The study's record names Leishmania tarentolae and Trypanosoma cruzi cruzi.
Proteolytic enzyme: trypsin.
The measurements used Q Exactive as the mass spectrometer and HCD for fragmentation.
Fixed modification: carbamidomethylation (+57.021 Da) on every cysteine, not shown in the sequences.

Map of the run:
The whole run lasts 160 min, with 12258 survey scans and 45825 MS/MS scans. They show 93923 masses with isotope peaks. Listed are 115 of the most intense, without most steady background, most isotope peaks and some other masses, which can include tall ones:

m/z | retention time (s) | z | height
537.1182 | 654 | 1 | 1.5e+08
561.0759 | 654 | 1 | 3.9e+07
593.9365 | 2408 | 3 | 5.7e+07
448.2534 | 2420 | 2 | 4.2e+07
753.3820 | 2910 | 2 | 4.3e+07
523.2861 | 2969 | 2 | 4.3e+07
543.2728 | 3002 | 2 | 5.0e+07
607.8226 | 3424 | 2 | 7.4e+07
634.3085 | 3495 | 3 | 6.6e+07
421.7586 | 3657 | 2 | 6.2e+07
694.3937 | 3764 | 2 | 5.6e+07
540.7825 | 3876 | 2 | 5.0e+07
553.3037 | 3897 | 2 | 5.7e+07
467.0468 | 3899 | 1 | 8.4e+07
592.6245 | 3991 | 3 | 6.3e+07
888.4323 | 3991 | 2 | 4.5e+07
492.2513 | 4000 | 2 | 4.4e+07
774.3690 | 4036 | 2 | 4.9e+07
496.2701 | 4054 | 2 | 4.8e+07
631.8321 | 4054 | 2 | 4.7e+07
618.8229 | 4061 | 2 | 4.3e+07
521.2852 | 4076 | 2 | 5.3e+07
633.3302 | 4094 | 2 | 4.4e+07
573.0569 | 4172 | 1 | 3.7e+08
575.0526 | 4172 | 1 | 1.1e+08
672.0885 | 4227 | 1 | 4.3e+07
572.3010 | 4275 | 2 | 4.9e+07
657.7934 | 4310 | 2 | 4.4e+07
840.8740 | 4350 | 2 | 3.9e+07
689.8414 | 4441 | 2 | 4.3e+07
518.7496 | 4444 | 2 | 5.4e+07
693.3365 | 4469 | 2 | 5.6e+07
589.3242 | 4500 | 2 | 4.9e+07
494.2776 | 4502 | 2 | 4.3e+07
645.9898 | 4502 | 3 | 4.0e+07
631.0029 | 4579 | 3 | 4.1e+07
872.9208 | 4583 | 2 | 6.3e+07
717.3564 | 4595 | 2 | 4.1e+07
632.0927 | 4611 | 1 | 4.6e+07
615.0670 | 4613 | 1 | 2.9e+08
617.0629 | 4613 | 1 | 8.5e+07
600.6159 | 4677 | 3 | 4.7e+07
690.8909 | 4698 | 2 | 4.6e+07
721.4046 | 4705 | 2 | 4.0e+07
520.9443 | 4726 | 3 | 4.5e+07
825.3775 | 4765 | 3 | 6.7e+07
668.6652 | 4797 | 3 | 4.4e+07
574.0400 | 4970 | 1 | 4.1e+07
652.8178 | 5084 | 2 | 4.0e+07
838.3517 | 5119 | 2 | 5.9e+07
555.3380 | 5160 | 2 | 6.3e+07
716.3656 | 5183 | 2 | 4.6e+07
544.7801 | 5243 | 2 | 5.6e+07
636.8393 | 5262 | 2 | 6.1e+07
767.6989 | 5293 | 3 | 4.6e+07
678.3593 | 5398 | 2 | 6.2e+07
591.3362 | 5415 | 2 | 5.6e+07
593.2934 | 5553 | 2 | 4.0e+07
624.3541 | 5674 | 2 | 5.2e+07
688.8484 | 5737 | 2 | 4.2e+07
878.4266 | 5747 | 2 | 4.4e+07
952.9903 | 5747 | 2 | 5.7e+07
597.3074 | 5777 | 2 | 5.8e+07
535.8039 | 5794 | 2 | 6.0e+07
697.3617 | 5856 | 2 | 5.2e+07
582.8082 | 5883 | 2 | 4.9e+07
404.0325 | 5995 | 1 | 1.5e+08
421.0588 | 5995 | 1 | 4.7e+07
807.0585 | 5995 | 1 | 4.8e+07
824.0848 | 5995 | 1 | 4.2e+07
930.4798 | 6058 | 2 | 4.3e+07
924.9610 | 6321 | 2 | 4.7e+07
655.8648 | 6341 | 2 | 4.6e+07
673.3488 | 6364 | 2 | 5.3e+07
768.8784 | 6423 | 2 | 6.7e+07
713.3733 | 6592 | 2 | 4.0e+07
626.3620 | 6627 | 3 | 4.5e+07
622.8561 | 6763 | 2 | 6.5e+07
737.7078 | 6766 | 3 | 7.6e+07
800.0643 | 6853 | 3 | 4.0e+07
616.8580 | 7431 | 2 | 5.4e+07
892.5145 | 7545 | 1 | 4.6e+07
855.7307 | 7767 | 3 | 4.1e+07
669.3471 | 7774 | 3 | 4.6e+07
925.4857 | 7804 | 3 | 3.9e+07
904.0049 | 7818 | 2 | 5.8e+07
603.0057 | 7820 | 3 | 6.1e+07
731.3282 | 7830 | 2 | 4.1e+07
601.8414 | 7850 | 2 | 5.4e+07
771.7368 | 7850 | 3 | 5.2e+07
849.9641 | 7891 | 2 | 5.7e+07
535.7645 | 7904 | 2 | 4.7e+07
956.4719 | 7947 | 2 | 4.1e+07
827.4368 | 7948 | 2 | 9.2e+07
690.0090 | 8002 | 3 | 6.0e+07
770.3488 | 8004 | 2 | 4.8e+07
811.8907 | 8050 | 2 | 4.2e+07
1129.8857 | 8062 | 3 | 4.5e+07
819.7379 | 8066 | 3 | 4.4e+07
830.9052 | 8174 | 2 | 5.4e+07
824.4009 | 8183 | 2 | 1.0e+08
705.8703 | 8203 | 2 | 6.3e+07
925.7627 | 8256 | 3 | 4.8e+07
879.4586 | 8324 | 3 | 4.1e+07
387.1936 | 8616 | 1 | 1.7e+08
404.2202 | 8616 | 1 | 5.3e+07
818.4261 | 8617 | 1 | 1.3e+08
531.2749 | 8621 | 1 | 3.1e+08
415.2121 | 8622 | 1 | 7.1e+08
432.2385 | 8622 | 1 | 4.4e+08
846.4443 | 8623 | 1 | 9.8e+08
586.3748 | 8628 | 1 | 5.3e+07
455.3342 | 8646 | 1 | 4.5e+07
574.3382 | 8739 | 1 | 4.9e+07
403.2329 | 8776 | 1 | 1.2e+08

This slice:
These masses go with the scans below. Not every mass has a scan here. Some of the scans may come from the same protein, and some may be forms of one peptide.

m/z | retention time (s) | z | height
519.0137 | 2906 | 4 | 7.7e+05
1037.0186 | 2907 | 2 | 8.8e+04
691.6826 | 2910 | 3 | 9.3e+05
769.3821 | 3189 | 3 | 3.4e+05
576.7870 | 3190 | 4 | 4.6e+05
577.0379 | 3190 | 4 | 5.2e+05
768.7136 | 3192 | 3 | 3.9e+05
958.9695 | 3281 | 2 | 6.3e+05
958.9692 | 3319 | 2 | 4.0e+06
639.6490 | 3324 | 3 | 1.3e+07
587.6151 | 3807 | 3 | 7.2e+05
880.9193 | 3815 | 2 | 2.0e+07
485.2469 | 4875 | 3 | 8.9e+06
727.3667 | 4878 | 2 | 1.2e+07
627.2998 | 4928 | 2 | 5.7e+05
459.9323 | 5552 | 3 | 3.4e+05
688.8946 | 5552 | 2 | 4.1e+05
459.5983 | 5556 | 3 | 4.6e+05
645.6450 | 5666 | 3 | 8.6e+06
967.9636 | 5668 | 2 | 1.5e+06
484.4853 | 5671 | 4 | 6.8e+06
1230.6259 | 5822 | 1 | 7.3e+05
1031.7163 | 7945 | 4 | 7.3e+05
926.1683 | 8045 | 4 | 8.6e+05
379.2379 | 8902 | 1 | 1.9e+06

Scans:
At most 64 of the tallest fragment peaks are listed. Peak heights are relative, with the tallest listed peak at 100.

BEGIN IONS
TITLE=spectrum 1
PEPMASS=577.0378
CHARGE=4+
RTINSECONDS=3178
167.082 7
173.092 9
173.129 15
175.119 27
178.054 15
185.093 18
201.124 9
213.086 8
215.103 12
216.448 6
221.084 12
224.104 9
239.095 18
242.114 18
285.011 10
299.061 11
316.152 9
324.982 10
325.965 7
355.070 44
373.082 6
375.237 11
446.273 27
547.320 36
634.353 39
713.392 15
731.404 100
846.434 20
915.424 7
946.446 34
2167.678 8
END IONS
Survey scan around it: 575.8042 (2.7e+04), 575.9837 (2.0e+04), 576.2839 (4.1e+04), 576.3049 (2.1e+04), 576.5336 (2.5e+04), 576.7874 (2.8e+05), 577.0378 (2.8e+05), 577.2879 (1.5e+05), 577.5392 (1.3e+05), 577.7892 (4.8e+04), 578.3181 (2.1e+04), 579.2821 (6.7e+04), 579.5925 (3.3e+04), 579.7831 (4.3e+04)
Proposed peptide: MGAKREASDPGSATVDPSTATVR at M+1
Confidence: strong, 90%
Close rivals: none in contention
Peak labels: 167.082 int PS-18; 173.092 int AT; 173.129 int TV-28; 175.119 y1; 185.093 int PS; 201.124 int TV; 213.086 int DP; 215.103 int VD; 224.104 int PGS-18; 242.114 int PGS; 316.152 b9(3+); 375.237 y3; 446.273 y4; 547.320 y5; 634.353 y6; 713.392 y7-18; 731.404 y7; 846.434 y8; 946.446 b9

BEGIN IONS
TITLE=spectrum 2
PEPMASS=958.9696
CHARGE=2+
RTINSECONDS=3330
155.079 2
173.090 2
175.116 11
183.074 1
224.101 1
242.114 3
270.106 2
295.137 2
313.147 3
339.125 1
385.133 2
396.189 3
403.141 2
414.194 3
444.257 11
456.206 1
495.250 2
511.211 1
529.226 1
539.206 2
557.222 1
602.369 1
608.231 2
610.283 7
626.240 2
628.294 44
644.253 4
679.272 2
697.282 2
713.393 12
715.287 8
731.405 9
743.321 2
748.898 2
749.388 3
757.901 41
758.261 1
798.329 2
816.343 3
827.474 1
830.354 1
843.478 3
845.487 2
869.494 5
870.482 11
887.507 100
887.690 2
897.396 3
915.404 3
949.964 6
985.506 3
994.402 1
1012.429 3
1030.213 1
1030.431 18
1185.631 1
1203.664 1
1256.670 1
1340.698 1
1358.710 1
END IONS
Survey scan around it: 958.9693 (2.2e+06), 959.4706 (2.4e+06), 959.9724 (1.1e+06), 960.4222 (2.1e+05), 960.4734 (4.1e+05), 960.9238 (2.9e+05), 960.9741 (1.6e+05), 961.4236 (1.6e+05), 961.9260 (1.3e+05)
Proposed peptide: EASDPGSATVDPSTATVRR
Confidence: very strong, 99%
Close rivals: none in contention
Peak labels: 173.090 a2; 175.116 y1; 183.074 b2-18; 224.101 int PGS-18; 242.114 int PGS; 270.106 b3-18; 385.133 b4-18; 403.141 b4; 414.194 int PGSAT; 529.226 a6; 539.206 b6-18; 557.222 b6; 602.369 y5; 626.240 b7-18; 644.253 b7; 697.282 b8-18; 715.287 b8; 748.898 y15-18(2+); 749.388 y15-17(2+); 757.901 y15(2+); 798.329 b9-18; 816.343 b9; 869.494 y8-18; 870.482 y8-17; 887.507 y8; 897.396 b10-18; 915.404 b10; 949.964 p-18(2+); 985.506 y9-17; 1012.429 b11-18; 1030.431 b11; 1185.631 y11-17; 1256.670 y12-17

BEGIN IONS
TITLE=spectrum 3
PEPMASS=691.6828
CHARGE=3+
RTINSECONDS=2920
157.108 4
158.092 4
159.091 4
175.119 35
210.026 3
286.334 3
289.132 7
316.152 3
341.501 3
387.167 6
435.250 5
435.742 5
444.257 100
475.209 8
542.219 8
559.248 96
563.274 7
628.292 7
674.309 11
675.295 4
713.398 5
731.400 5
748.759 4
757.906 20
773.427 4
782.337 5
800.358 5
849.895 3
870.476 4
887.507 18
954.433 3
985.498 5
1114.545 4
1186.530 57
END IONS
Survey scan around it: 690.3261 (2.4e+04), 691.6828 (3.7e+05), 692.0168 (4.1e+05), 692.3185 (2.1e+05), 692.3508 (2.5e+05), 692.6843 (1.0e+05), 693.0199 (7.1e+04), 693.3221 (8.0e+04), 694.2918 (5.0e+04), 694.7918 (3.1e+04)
Compared with scan 2, this peptide measures about 156.10 Da heavier. Recurring here: that scan's y1, y8 and y15(2+). Shifted by that mass: that scan's b4 to 559.248 (b5 here), b7 to 800.358 (b8 here), b11 to 1186.530 (b12 here).
Proposed peptide: REASDPGSATVDPSTATVRR
Confidence: weak, 60%
Close rivals: another sequence or form - weak, 40%
Peak labels: 157.108 y1-18; 158.092 y1-17; 175.119 y1; 316.152 int TVD; 435.250 y8-18(2+); 435.742 y8-17(2+); 444.257 y8(2+); 542.219 b5-17; 559.248 b5; 757.906 y15(2+); 773.427 y7-17; 782.337 b8-18; 800.358 b8; 870.476 y8-17; 887.507 y8; 954.433 b10-18; 1186.530 b12

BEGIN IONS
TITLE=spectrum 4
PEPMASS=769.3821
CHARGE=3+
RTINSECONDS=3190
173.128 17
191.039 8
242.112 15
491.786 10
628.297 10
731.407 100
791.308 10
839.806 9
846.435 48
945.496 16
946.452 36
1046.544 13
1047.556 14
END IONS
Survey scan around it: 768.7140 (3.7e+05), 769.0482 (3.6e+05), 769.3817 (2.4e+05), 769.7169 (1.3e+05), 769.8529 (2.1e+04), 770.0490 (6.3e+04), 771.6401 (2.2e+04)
Proposed peptide: MGAKREASDPGSATVDPSTATVR at M+2
Confidence: weak, 60%
Close rivals: another sequence or form - weak, 40%
Peak labels: 242.112 int PGS; 731.407 y7; 846.435 y8; 945.496 y9; 946.452 b9; 1046.544 y10; 1047.556 y10 iso1

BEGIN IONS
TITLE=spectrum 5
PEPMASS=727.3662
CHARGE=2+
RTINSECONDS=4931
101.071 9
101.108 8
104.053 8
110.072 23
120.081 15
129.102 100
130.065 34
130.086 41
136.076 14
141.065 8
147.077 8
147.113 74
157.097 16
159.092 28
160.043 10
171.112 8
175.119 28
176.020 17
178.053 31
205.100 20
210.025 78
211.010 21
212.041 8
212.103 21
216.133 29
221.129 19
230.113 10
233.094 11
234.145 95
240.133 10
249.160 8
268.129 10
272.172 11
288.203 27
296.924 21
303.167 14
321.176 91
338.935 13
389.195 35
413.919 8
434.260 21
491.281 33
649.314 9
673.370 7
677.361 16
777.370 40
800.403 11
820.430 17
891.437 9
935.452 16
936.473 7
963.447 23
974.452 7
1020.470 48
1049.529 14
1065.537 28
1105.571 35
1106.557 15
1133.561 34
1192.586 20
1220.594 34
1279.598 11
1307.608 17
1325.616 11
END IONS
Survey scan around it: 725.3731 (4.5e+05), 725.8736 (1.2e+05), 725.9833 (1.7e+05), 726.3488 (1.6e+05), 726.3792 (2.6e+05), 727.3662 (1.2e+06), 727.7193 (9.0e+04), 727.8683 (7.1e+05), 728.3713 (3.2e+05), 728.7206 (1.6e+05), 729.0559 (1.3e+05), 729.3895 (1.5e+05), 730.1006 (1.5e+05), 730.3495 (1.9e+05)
Proposed peptide: TMRPYQWGLSSK
Confidence: very strong, 99%
Close rivals: none in contention
Peak labels: 101.071 immonium Q; 101.108 immonium K; 104.053 immonium M; 129.102 y1-18; 130.086 y1-17; 136.076 immonium Y; 147.113 y1; 159.092 immonium W; 171.112 int GL; 205.100 a2; 216.133 y2-18; 233.094 b2; 234.145 y2; 303.167 y3-18; 321.176 y3; 389.195 b3; 434.260 y4; 491.281 y5; 649.314 b5; 677.361 y6; 777.370 b6; 935.452 a7; 963.447 b7; 1020.470 b8; 1065.537 y9; 1133.561 b9; 1192.586 a10; 1220.594 b10; 1307.608 b11

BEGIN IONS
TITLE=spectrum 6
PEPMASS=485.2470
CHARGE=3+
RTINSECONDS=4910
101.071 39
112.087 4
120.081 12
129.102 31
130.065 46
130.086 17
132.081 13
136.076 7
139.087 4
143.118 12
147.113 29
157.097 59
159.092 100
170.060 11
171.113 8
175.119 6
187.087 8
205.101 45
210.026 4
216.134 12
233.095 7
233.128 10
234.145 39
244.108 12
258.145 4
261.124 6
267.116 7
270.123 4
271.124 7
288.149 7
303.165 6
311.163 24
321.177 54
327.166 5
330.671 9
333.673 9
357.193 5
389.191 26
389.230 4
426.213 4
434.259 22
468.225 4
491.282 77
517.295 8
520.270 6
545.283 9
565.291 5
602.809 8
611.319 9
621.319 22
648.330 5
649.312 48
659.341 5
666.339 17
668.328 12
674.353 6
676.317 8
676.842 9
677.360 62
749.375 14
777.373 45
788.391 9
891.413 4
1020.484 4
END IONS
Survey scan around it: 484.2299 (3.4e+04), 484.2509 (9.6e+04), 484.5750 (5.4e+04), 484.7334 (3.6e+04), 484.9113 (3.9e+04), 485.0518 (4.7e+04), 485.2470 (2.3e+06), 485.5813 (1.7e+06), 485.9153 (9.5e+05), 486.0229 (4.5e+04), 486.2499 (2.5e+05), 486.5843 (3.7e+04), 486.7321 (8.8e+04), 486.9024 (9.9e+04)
The same neutral mass as scan 5, in a different charge state and at about the same time. Shared peaks include that scan's b5, b6, y1, y2, y3, y4, y5 and y6.
Proposed peptide: TMRPYQWGLSSK
Confidence: very strong, 99%
Close rivals: none in contention
Peak labels: 101.071 immonium Q; 112.087 immonium R-17; 129.102 y1-18; 130.086 y1-17; 136.076 immonium Y; 143.118 int GL-28; 147.113 y1; 159.092 immonium W; 171.113 int GL; 205.101 a2; 216.134 y2-18; 233.095 b2; 233.128 int PY-28; 234.145 y2; 244.108 int WG; 258.145 int GLS; 261.124 int PY; 288.149 int MR; 303.165 y3-18; 321.177 y3; 330.671 y6-17(2+); 357.193 int WGL; 434.259 y4; 491.282 y5; 545.283 int RPYQ; 602.809 y10-17(2+); 611.319 y10(2+); 621.319 a5; 649.312 b5; 668.328 y11-17(2+); 676.842 y11(2+); 677.360 y6; 749.375 a6; 777.373 b6; 788.391 y7-17

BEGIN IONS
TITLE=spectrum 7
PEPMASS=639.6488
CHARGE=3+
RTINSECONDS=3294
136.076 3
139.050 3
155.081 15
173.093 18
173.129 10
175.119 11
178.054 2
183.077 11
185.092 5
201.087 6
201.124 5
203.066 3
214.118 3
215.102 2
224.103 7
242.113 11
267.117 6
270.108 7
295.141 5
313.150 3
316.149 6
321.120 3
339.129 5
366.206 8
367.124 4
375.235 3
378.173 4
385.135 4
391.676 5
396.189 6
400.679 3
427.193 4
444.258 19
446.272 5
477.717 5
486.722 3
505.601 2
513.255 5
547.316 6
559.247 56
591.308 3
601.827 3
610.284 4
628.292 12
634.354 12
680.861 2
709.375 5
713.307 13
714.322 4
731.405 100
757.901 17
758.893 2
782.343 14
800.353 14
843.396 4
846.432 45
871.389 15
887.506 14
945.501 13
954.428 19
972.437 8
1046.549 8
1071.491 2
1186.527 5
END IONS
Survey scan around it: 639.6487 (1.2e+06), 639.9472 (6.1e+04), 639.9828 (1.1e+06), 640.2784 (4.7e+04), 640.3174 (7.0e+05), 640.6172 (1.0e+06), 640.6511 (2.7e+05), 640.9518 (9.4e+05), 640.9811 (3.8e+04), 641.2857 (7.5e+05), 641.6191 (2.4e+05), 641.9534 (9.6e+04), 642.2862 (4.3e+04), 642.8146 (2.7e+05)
Proposed peptide: REASDPGSATVDPSTATVR
Confidence: very strong, 99%
Close rivals: none in contention
Peak labels: 155.081 int PG; 173.093 int AT; 173.129 int TV-28; 175.119 y1; 183.077 int EA-18; 185.092 int PS; 201.087 int EA; 201.124 int TV; 203.066 int SD; 215.102 int VD; 224.103 int PGS-18; 242.113 int PGS; 270.108 int DPG; 313.150 int PGSA; 316.149 int TVD; 366.206 y7(2+); 375.235 y3; 391.676 b8-18(2+); 400.679 b8(2+); 427.193 b4-17; 446.272 y4; 477.717 b10-18(2+); 486.722 b10(2+); 547.316 y5; 559.247 b5; 634.354 y6; 731.405 y7; 782.343 b8-18; 800.353 b8; 843.396 a9; 846.432 y8; 871.389 b9; 945.501 y9; 954.428 b10-18; 972.437 b10; 1046.549 y10; 1186.527 b12

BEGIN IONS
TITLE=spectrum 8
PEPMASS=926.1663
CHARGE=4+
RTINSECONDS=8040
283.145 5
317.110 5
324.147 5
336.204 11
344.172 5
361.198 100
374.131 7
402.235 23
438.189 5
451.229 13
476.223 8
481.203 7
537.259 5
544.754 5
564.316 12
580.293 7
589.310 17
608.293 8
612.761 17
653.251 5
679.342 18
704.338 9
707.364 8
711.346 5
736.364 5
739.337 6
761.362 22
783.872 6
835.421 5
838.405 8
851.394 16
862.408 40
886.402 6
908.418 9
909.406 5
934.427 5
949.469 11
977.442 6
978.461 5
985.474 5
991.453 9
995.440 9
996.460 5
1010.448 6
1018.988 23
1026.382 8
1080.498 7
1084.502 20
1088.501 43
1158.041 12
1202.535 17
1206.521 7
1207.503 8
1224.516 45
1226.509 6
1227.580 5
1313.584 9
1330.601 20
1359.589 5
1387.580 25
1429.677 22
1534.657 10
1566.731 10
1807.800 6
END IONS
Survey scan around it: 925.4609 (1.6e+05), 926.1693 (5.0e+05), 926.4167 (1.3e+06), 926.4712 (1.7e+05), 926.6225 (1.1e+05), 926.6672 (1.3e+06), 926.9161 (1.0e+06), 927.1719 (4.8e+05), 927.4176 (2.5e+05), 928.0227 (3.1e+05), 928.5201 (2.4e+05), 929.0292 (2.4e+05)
Proposed peptide: VVHDLDGDGSNDYFMGLNWHVQNPETGDIDWR
Confidence: very strong, 99%
Close rivals: none in contention
Peak labels: 317.110 int SND; 324.147 int WH; 336.204 b3; 344.172 y2-17; 361.198 y2; 374.131 int DGSN; 438.189 int NWH; 451.229 b4; 476.223 y3; 481.203 int HDLD; 537.259 int NWHV; 544.754 y9(2+); 564.316 b5; 589.310 y4; 612.761 b12(2+); 679.342 b6; 704.338 y5; 736.364 b7; 761.362 y6; 783.872 y13(2+); 851.394 b8; 862.408 y7; 908.418 b9; 909.406 b17-18(2+); 977.442 b10-18; 991.453 y8; 995.440 b10; 1018.988 y17(2+); 1084.502 y18(2+); 1088.501 y9; 1158.041 y19(2+); 1202.535 y10; 1206.521 b12-18; 1207.503 b12-17; 1224.516 b12; 1313.584 y11-17; 1330.601 y11; 1359.589 a13; 1387.580 b13; 1429.677 y12; 1534.657 b14; 1566.731 y13

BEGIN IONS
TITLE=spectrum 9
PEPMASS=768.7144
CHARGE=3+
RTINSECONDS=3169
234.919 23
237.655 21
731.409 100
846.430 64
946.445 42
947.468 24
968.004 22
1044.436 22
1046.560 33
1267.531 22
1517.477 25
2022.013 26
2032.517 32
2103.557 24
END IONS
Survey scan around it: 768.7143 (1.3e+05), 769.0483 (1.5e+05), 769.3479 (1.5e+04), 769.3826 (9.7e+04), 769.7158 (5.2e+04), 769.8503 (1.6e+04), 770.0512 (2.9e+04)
Compared with scan 7, the neutral mass is about 387.20 Da heavier. The peaks in common include that scan's y7, y8 and y10. Shifted by that mass: scan 7's b5 to 946.445 (b9 here).
Proposed peptide: MGAKREASDPGSATVDPSTATVR
Confidence: weak, 60%
Close rivals: another sequence or form - weak, 40%
Peak labels: 731.409 y7; 846.430 y8; 946.445 b9; 1046.560 y10

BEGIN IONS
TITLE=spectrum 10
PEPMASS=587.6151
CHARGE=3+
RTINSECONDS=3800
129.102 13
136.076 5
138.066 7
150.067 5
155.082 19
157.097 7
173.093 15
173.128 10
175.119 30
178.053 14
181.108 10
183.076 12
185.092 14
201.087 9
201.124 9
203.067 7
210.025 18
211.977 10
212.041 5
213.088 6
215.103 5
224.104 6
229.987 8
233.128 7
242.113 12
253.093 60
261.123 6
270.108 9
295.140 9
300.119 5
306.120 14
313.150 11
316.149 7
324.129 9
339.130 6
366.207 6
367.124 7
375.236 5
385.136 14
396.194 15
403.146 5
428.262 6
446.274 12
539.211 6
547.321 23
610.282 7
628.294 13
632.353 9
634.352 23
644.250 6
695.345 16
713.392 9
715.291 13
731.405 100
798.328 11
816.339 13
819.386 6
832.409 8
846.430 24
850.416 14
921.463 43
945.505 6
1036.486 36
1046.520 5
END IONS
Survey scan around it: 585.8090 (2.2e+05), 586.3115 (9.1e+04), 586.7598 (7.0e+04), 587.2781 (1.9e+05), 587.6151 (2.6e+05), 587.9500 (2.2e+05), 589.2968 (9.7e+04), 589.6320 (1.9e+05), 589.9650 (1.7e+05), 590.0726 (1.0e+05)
Compared with scan 7, this peptide measures about 156.10 Da lighter. The peaks in common include that scan's y3, y4, y5, y6, y7, y7(2+), y8 and y9. Moved by the same mass: that scan's b5 to 403.146 (b4 here), b8 to 644.250 (b7 here), b9 to 715.291 (b8 here), b10 to 816.339 (b9 here).
Proposed peptide: EASDPGSATVDPSTATVR
Confidence: very strong, 99%
Close rivals: none in contention
Peak labels: 155.082 int PG; 157.097 int PS-28; 173.093 a2; 173.128 int TV-28; 175.119 y1; 183.076 b2-18; 185.092 int PS; 201.087 b2; 201.124 int TV; 203.067 int SD; 213.088 int DP; 215.103 int VD; 224.104 int PGS-18; 242.113 int PGS; 270.108 b3-18; 300.119 int SDP; 313.150 int PGSA; 316.149 int TVD; 366.207 y7(2+); 375.236 y3; 385.136 b4-18; 403.146 b4; 428.262 y4-18; 446.274 y4; 539.211 b6-18; 547.321 y5; 634.352 y6; 644.250 b7; 713.392 y7-18; 715.291 b8; 731.405 y7; 798.328 b9-18; 816.339 b9; 846.430 y8; 945.505 y9
Probable second peptide in the scan: HDASMGFGPVR, charge 2, m/z 587.28; its peaks: 253.093 b2; 324.129 b3; 632.353 y6; 921.463 y9; 1036.486 y10

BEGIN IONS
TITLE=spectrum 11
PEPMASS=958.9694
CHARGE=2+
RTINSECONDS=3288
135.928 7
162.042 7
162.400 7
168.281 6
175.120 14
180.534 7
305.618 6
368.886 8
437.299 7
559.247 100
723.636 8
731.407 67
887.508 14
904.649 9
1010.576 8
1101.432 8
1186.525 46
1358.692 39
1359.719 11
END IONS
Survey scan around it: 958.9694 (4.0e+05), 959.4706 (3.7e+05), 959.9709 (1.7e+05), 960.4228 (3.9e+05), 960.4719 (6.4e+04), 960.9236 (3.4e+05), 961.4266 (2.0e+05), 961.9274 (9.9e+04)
Same neutral mass as scan 7, in a different charge state and at about the same time. The peaks in common include that scan's b5, b12, y1 and y7.
Proposed peptide: REASDPGSATVDPSTATVR
Confidence: weak, 60%
Close rivals: another sequence or form - weak, 40%
Peak labels: 175.120 y1; 559.247 b5; 731.407 y7; 1186.525 b12; 1358.692 y14

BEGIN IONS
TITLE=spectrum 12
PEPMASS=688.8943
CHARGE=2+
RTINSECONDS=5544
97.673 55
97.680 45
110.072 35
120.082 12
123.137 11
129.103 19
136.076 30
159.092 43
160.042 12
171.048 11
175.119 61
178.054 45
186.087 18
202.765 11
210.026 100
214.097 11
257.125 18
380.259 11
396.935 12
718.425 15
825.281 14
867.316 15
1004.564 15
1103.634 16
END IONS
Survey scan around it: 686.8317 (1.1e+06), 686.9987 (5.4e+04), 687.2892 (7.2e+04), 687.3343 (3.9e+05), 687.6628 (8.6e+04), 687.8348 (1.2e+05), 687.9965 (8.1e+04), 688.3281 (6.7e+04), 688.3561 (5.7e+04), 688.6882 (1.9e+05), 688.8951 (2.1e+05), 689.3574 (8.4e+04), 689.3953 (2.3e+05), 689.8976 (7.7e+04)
Proposed peptide: AGGAVFRGPLLYR
Confidence: strong, 90%
Close rivals: none in contention
Peak labels: 120.082 immonium F; 136.076 immonium Y; 175.119 y1; 186.087 b3; 257.125 b4; 718.425 y6; 1004.564 y8-17; 1103.634 y9-17

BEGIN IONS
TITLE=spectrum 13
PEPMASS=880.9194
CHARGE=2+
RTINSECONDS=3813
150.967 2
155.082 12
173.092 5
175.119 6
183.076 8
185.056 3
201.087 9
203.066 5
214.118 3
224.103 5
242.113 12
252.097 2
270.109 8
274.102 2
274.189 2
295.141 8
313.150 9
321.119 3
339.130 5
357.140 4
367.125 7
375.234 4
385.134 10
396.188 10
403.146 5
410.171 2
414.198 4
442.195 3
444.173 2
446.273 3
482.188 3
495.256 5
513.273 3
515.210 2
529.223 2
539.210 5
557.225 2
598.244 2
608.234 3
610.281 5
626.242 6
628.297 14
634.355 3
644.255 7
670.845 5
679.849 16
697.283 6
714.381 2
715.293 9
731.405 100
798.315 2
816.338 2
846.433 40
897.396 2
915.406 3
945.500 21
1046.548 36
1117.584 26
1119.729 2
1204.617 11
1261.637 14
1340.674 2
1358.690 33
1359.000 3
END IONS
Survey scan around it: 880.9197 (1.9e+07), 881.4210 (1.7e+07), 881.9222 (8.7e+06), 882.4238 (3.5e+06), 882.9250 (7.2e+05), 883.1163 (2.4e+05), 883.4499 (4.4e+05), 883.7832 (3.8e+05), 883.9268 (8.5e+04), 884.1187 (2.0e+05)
The same neutral mass as scan 10, in a different charge state and at about the same time. The peaks in common include that scan's b9, y1, y3, y4, y6, y7, y8 and y9.
Proposed peptide: EASDPGSATVDPSTATVR
Confidence: very strong, 99%
Close rivals: none in contention
Peak labels: 155.082 int PG; 173.092 a2; 175.119 y1; 183.076 b2-18; 185.056 int SD-18; 201.087 b2; 203.066 int SD; 224.103 int PGS-18; 242.113 int PGS; 270.109 b3-18; 274.102 int ASD; 274.189 y2; 313.150 int PGSA; 357.140 int SDPG; 375.234 y3; 385.134 b4-18; 403.146 b4; 414.198 int PGSAT; 446.273 y4; 482.188 b5-18; 529.223 a6; 539.210 b6-18; 557.225 b6; 626.242 b7-18; 634.355 y6; 644.255 b7; 670.845 y14-18(2+); 679.849 y14(2+); 697.283 b8-18; 714.381 y7-17; 715.293 b8; 731.405 y7; 816.338 b9; 846.433 y8; 897.396 b10-18; 915.406 b10; 945.500 y9; 1046.548 y10; 1117.584 y11; 1204.617 y12; 1261.637 y13; 1340.674 y14-18; 1358.690 y14

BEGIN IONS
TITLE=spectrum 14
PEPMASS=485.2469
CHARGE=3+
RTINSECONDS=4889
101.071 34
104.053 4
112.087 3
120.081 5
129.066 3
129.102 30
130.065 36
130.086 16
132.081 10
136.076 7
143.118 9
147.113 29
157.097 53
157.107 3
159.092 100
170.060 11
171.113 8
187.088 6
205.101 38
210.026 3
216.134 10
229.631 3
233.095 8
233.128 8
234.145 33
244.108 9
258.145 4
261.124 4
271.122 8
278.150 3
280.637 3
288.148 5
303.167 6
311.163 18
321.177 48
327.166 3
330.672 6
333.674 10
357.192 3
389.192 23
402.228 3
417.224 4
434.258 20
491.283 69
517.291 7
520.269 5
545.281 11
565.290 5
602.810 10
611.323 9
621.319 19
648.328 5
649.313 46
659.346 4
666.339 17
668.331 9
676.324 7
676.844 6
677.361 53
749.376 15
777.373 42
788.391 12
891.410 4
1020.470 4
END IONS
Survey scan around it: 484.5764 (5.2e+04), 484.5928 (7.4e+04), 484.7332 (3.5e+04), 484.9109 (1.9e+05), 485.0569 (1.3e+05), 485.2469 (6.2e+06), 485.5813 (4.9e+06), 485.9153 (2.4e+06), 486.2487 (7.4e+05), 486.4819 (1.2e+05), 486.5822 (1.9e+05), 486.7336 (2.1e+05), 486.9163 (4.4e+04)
The same precursor as scan 6 and at about the same time. The peaks in common include that scan's y1, y2, y3, y4, y5, y6, y10(2+) and y11(2+).
Proposed peptide: TMRPYQWGLSSK
Confidence: very strong, 99%
Close rivals: none in contention
Peak labels: 101.071 immonium Q; 104.053 immonium M; 112.087 immonium R-17; 129.102 y1-18; 130.086 y1-17; 136.076 immonium Y; 143.118 int GL-28; 147.113 y1; 159.092 immonium W; 171.113 int GL; 205.101 a2; 216.134 y2-18; 233.095 b2; 233.128 int PY-28; 234.145 y2; 244.108 int WG; 258.145 int GLS; 261.124 int PY; 288.148 int MR; 303.167 y3-18; 321.177 y3; 330.672 y6-17(2+); 357.192 int WGL; 417.224 int RPY; 434.258 y4; 491.283 y5; 545.281 int RPYQ; 602.810 y10-17(2+); 611.323 y10(2+); 621.319 a5; 649.313 b5; 659.346 y6-18; 668.331 y11-17(2+); 676.844 y11(2+); 677.361 y6; 749.376 a6; 777.373 b6; 788.391 y7-17; 1020.470 b8

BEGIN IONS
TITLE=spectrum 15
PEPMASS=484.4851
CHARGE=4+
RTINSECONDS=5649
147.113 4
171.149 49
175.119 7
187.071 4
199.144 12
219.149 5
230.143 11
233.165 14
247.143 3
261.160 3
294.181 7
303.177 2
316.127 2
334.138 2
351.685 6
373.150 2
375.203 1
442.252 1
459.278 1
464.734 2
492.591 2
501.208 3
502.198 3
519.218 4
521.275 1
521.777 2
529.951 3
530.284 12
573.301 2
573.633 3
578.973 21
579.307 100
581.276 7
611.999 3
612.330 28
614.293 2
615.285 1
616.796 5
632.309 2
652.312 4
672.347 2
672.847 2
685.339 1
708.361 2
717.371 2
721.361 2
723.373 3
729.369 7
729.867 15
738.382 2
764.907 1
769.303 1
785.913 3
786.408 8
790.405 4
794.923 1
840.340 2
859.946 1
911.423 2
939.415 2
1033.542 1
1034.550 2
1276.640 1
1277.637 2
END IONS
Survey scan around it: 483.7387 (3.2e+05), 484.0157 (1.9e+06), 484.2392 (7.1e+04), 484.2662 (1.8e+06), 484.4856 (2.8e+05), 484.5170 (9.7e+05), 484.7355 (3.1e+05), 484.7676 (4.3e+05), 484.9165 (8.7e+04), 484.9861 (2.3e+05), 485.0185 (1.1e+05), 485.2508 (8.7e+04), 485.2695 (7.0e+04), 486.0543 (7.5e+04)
Proposed peptide: QGFGELAAGGDMDRHVFK
Confidence: strong, 90%
Close rivals: none in contention
Peak labels: 147.113 y1; 294.181 y2; 316.127 b3-17; 373.150 b4-17; 501.208 b5-18; 502.198 b5-17; 519.218 b5; 581.276 y10(2+); 614.293 b6-18; 615.285 b6-17; 616.796 y11(2+); 632.309 b6; 652.312 y12(2+); 685.339 b7-18

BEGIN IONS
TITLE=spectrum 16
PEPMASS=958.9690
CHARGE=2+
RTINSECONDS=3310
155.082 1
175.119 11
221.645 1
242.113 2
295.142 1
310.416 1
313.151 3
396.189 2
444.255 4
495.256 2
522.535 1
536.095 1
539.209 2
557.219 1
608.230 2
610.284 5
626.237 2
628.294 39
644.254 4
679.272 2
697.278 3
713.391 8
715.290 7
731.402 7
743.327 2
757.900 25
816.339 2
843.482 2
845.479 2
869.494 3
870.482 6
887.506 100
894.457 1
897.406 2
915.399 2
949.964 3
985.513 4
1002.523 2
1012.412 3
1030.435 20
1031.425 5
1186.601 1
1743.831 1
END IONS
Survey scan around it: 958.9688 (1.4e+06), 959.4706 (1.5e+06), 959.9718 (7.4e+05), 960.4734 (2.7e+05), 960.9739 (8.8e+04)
The same precursor as scan 2 and at about the same time. Shared peaks include that scan's b7, b8, b9, b10, b11, y1, y8 and y15(2+).
Proposed peptide: EASDPGSATVDPSTATVRR
Confidence: very strong, 99%
Close rivals: none in contention
Peak labels: 155.082 int PG; 175.119 y1; 242.113 int PGS; 313.151 int PGSA; 539.209 b6-18; 557.219 b6; 626.237 b7-18; 644.254 b7; 697.278 b8-18; 715.290 b8; 757.900 y15(2+); 816.339 b9; 869.494 y8-18; 870.482 y8-17; 887.506 y8; 894.457 y18(2+); 915.399 b10; 949.964 p-18(2+); 985.513 y9-17; 1030.435 b11

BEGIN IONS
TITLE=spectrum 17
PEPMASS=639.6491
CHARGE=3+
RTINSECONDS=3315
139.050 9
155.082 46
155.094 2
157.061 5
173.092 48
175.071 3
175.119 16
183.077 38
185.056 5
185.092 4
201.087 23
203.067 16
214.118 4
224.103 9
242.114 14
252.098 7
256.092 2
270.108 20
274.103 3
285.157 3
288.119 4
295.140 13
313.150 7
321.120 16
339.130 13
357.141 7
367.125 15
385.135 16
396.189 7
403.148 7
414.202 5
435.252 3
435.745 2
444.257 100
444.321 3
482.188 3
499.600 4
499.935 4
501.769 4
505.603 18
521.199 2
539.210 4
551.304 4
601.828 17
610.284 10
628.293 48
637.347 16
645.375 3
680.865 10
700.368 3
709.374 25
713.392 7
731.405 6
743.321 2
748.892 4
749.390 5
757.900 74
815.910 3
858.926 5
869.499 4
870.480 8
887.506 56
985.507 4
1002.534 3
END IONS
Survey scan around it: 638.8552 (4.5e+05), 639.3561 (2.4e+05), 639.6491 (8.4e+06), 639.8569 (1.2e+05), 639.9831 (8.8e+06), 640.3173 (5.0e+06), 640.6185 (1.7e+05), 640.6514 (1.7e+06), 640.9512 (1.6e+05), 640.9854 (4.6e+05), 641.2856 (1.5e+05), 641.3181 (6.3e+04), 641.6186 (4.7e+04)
Same neutral mass as scan 2, in a different charge state and at about the same time. The peaks in common include scan 2's b4, y1, y8 and y15(2+).
Proposed peptide: EASDPGSATVDPSTATVRR
Confidence: very strong, 99%
Close rivals: none in contention
Peak labels: 155.082 int PG; 173.092 a2; 175.071 int SD-28; 175.119 y1; 183.077 b2-18; 185.056 int SD-18; 185.092 int PS; 201.087 b2; 203.067 int SD; 224.103 int PGS-18; 242.114 int PGS; 256.092 int ASD-18; 270.108 b3-18; 274.103 int ASD; 288.119 b3; 313.150 int PGSA; 357.141 int SDPG; 385.135 b4-18; 403.148 b4; 414.202 int PGSAT; 435.252 y8-18(2+); 435.745 y8-17(2+); 444.257 y8(2+); 482.188 b5-18; 501.769 y9(2+); 539.210 b6-18; 551.304 y10(2+); 601.828 y11(2+); 637.347 y12(2+); 680.865 y13(2+); 700.368 y14-18(2+); 709.374 y14(2+); 748.892 y15-18(2+); 749.390 y15-17(2+); 757.900 y15(2+); 858.926 y17(2+); 869.499 y8-18; 870.480 y8-17; 887.506 y8; 985.507 y9-17; 1002.534 y9

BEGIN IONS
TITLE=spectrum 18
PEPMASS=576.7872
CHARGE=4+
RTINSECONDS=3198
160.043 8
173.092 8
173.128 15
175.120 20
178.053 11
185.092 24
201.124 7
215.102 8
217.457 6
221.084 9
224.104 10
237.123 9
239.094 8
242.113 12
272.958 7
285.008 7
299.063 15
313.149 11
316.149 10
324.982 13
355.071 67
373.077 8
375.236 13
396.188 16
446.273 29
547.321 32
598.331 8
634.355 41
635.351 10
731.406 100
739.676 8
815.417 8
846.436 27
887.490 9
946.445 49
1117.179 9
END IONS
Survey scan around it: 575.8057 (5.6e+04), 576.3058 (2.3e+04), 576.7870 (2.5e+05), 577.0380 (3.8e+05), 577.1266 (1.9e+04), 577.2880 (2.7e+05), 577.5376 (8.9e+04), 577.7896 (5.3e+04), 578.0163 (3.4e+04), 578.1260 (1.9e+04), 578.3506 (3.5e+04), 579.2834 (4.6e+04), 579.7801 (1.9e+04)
Against scan 7, the neutral mass is about 387.20 Da heavier. Shared peaks include that scan's y1, y3, y4, y5, y6, y7 and y8. Moved by the same mass: scan 7's b5 to 946.445 (b9 here).
Proposed peptide: MGAKREASDPGSATVDPSTATVR
Confidence: strong, 90%
Close rivals: none in contention
Peak labels: 173.092 int AT; 173.128 int TV-28; 175.120 y1; 185.092 int PS; 201.124 int TV; 215.102 int VD; 224.104 int PGS-18; 242.113 int PGS; 313.149 int PGSA; 316.149 b9(3+); 375.236 y3; 446.273 y4; 547.321 y5; 634.355 y6; 731.406 y7; 846.436 y8; 946.445 b9

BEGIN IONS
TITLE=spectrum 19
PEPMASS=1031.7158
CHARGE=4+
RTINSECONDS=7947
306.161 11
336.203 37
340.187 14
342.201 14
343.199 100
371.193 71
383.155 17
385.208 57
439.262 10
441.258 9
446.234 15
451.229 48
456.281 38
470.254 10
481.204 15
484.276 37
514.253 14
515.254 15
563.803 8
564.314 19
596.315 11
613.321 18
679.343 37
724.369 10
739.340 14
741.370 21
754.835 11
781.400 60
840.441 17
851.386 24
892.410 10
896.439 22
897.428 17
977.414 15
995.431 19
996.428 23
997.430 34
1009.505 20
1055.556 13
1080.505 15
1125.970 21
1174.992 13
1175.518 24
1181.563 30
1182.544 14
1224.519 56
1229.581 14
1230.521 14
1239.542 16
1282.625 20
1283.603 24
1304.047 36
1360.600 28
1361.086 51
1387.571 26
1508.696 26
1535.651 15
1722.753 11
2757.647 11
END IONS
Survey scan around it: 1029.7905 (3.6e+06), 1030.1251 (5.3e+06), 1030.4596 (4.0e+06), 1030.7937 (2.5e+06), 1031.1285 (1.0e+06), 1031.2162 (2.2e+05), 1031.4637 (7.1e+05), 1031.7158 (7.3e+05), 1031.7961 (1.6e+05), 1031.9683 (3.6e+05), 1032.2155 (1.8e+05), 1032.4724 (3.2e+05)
Proposed peptide: VVHDLDGDGSNDYFMGLNWHVQNPETGDIDWRYEK at M+2
Confidence: very weak, 30%
Close rivals: VVHDLDGDGSNDYFMGLN[+0.9840]WHVQNPETGDIDWRYEK at M+1 - very weak, 25%; VVHDLDGDGSNDYFMGLNWHVQN[+0.9840]PETGDIDWRYEK at M+1 - very weak, 25%; VVHDLDGDGSNDYFMGLNWHVQ[+0.9840]NPETGDIDWRYEK at M+1 - very weak, 5%
The 1 Da shift has two readings: isotope or deamidation.
Peak labels, assuming the first: 336.203 b3; 451.229 b4; 481.204 int HDLD; 564.314 b5; 679.343 b6; 781.400 y5; 851.386 b8; 896.439 y6; 977.414 b10-18; 995.431 b10; 996.428 b10 iso1; 997.430 b10 iso2; 1009.505 y7; 1181.563 y9; 1224.519 b12; 1282.625 y10; 1387.571 b13; 1508.696 y12

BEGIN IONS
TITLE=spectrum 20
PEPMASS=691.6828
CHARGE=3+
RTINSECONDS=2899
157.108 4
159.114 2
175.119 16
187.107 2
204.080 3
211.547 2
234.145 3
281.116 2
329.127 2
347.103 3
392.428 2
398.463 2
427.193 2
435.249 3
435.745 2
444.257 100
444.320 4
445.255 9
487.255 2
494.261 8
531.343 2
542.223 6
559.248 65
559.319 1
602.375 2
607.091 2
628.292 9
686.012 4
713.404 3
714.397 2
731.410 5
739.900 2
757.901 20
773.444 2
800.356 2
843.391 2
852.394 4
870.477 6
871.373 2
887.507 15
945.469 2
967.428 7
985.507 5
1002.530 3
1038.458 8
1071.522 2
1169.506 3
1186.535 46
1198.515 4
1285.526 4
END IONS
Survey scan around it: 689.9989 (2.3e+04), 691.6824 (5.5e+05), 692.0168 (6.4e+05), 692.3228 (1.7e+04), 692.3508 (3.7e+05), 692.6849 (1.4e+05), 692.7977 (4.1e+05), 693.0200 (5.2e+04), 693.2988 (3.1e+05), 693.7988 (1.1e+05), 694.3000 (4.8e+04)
Compared with scan 17, the neutral mass is about 156.10 Da heavier. Shared peaks include scan 17's y1, y8, y8(2+), y9 and y15(2+). Moved by the same mass: scan 17's b4 to 559.248 (b5 here).
Proposed peptide: REASDPGSATVDPSTATVRR
Confidence: strong, 90%
Close rivals: none in contention
Peak labels: 157.108 y1-18; 175.119 y1; 427.193 b4-17; 435.249 y8-18(2+); 435.745 y8-17(2+); 444.257 y8(2+); 531.343 y4; 542.223 b5-17; 559.248 b5; 602.375 y5; 686.012 p-17(3+); 757.901 y15(2+); 800.356 b8; 870.477 y8-17; 887.507 y8; 985.507 y9-17; 1002.530 y9; 1169.506 b12-17; 1186.535 b12

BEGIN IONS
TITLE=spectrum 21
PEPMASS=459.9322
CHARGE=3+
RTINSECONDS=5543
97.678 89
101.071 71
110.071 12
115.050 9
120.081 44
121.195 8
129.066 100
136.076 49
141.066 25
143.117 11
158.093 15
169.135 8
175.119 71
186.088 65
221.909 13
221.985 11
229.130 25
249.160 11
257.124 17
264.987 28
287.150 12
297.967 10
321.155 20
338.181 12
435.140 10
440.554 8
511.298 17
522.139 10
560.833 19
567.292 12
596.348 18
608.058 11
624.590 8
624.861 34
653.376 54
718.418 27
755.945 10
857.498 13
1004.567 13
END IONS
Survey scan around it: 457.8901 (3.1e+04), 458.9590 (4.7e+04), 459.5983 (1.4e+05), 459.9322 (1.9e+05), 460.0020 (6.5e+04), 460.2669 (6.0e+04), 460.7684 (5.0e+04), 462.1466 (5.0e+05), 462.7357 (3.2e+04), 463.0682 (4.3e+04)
Proposed peptide: AGGAVFRGPLLYR at M+1
Confidence: very strong, 99%
Close rivals: none in contention
Peak labels: 101.071 a2; 115.050 int GG; 120.081 immonium F; 129.066 b2; 136.076 immonium Y; 158.093 a3; 175.119 y1; 186.088 b3; 229.130 a4; 257.124 b4; 321.155 y2-17; 338.181 y2; 511.298 y8(2+); 560.833 y9(2+); 596.348 y10(2+); 624.861 y11(2+); 653.376 y12(2+); 718.418 y6; 857.498 y7-17; 1004.567 y8-17

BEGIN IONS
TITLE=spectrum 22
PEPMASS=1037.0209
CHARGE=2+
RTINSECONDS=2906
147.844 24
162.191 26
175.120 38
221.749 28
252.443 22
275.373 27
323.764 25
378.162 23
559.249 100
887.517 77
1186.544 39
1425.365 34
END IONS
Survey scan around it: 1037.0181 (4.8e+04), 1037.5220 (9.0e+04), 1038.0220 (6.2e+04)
Same neutral mass as scan 20, in a different charge state and at about the same time. The peaks in common include scan 20's b5, b12, y1 and y8.
Proposed peptide: REASDPGSATVDPSTATVRR
Confidence: weak, 60%
Close rivals: another sequence or form - weak, 40%
Peak labels: 175.120 y1; 559.249 b5; 887.517 y8; 1186.544 b12

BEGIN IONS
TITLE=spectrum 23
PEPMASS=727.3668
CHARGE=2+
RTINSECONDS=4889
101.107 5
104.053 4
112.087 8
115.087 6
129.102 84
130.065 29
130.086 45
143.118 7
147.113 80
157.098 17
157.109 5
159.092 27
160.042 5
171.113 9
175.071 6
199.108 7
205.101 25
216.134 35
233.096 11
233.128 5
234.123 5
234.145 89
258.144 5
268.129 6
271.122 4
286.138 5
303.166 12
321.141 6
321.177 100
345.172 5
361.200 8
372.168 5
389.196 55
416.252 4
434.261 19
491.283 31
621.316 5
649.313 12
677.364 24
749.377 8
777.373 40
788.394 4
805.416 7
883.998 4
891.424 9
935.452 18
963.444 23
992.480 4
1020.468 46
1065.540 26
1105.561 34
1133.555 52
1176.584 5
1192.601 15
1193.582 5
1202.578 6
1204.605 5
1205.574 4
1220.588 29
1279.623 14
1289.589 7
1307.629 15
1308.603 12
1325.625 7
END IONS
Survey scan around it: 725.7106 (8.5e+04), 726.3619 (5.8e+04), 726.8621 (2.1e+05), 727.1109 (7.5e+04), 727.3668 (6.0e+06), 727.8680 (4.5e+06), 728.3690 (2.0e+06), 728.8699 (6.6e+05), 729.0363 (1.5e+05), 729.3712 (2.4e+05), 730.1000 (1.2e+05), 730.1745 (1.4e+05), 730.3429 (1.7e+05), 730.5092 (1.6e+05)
The same neutral mass as scan 6, in a different charge state and at about the same time. Recurring here: that scan's b5, b6, y1, y2, y3, y4, y5 and y6.
Proposed peptide: TMRPYQWGLSSK
Confidence: very strong, 99%
Close rivals: none in contention
Peak labels: 101.107 immonium K; 104.053 immonium M; 112.087 immonium R-17; 129.102 y1-18; 130.086 y1-17; 143.118 int GL-28; 147.113 y1; 159.092 immonium W; 171.113 int GL; 175.071 int SS; 205.101 a2; 216.134 y2-18; 233.096 b2; 234.145 y2; 258.144 int GLS; 303.166 y3-18; 321.177 y3; 361.200 a3; 372.168 b3-17; 389.196 b3; 416.252 y4-18; 434.261 y4; 491.283 y5; 621.316 a5; 649.313 b5; 677.364 y6; 749.377 a6; 777.373 b6; 788.394 y7-17; 805.416 y7; 935.452 a7; 963.444 b7; 992.480 a8; 1020.468 b8; 1065.540 y9; 1105.561 a9; 1133.555 b9; 1192.601 a10; 1202.578 b10-18; 1204.605 y10-17; 1220.588 b10; 1279.623 a11; 1307.629 b11

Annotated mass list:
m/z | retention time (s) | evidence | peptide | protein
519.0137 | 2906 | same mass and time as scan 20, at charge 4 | REASDPGSATVDPSTATVRR | Trichohyalin (A0A640KG94)
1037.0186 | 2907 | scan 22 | REASDPGSATVDPSTATVRR (uncertain) | Trichohyalin (A0A640KG94), if the peptide is right
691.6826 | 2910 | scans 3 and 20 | REASDPGSATVDPSTATVRR | Trichohyalin (A0A640KG94)
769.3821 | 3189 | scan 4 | MGAKREASDPGSATVDPSTATVR at M+2 (uncertain) | Trichohyalin (A0A640KG94), if the peptide is right
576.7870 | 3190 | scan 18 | MGAKREASDPGSATVDPSTATVR | Trichohyalin (A0A640KG94)
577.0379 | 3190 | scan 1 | MGAKREASDPGSATVDPSTATVR at M+1 | Trichohyalin (A0A640KG94)
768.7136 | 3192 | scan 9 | MGAKREASDPGSATVDPSTATVR (uncertain) | Trichohyalin (A0A640KG94), if the peptide is right
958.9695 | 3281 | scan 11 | REASDPGSATVDPSTATVR (uncertain) | Trichohyalin (A0A640KG94), if the peptide is right
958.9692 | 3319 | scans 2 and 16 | EASDPGSATVDPSTATVRR | Trichohyalin (A0A640KG94)
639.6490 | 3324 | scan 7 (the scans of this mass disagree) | REASDPGSATVDPSTATVR | Trichohyalin (A0A640KG94)
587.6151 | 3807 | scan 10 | EASDPGSATVDPSTATVR | Trichohyalin (A0A640KG94)
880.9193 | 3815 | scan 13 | EASDPGSATVDPSTATVR | Trichohyalin (A0A640KG94)
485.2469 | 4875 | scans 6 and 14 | TMRPYQWGLSSK | Trichohyalin (A0A640KG94)
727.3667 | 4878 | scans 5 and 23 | TMRPYQWGLSSK | Trichohyalin (A0A640KG94)
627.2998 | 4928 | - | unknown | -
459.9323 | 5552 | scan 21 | AGGAVFRGPLLYR at M+1 | Trichohyalin (A0A640KG94)
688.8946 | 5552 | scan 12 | AGGAVFRGPLLYR | Trichohyalin (A0A640KG94)
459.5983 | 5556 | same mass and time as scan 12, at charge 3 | AGGAVFRGPLLYR | Trichohyalin (A0A640KG94)
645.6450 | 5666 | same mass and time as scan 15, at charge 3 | QGFGELAAGGDMDRHVFK | Trichohyalin (A0A640KG94)
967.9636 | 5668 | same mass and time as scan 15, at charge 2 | QGFGELAAGGDMDRHVFK | Trichohyalin (A0A640KG94)
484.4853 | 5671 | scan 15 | QGFGELAAGGDMDRHVFK | Trichohyalin (A0A640KG94)
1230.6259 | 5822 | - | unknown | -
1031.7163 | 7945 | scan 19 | VVHDLDGDGSNDYFMGLNWHVQNPETGDIDWRYEK at M+2 (uncertain) | Trichohyalin (A0A640KG94)
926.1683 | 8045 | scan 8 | VVHDLDGDGSNDYFMGLNWHVQNPETGDIDWR | Trichohyalin (A0A640KG94)
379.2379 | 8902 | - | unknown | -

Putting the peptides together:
- Scans 1, 2, 5, 6, 7, 8, 10, 12, 13, 14, 15, 16, 17, 18, 19, 20, 21 and 23: 10 peptides of Trichohyalin (LtaPh_2210000, A0A640KG94). These scans cover residues 508-525, 530-576 and 578-614 of its 678 residues. Scans 3, 4, 9, 11 and 22 may belong here too.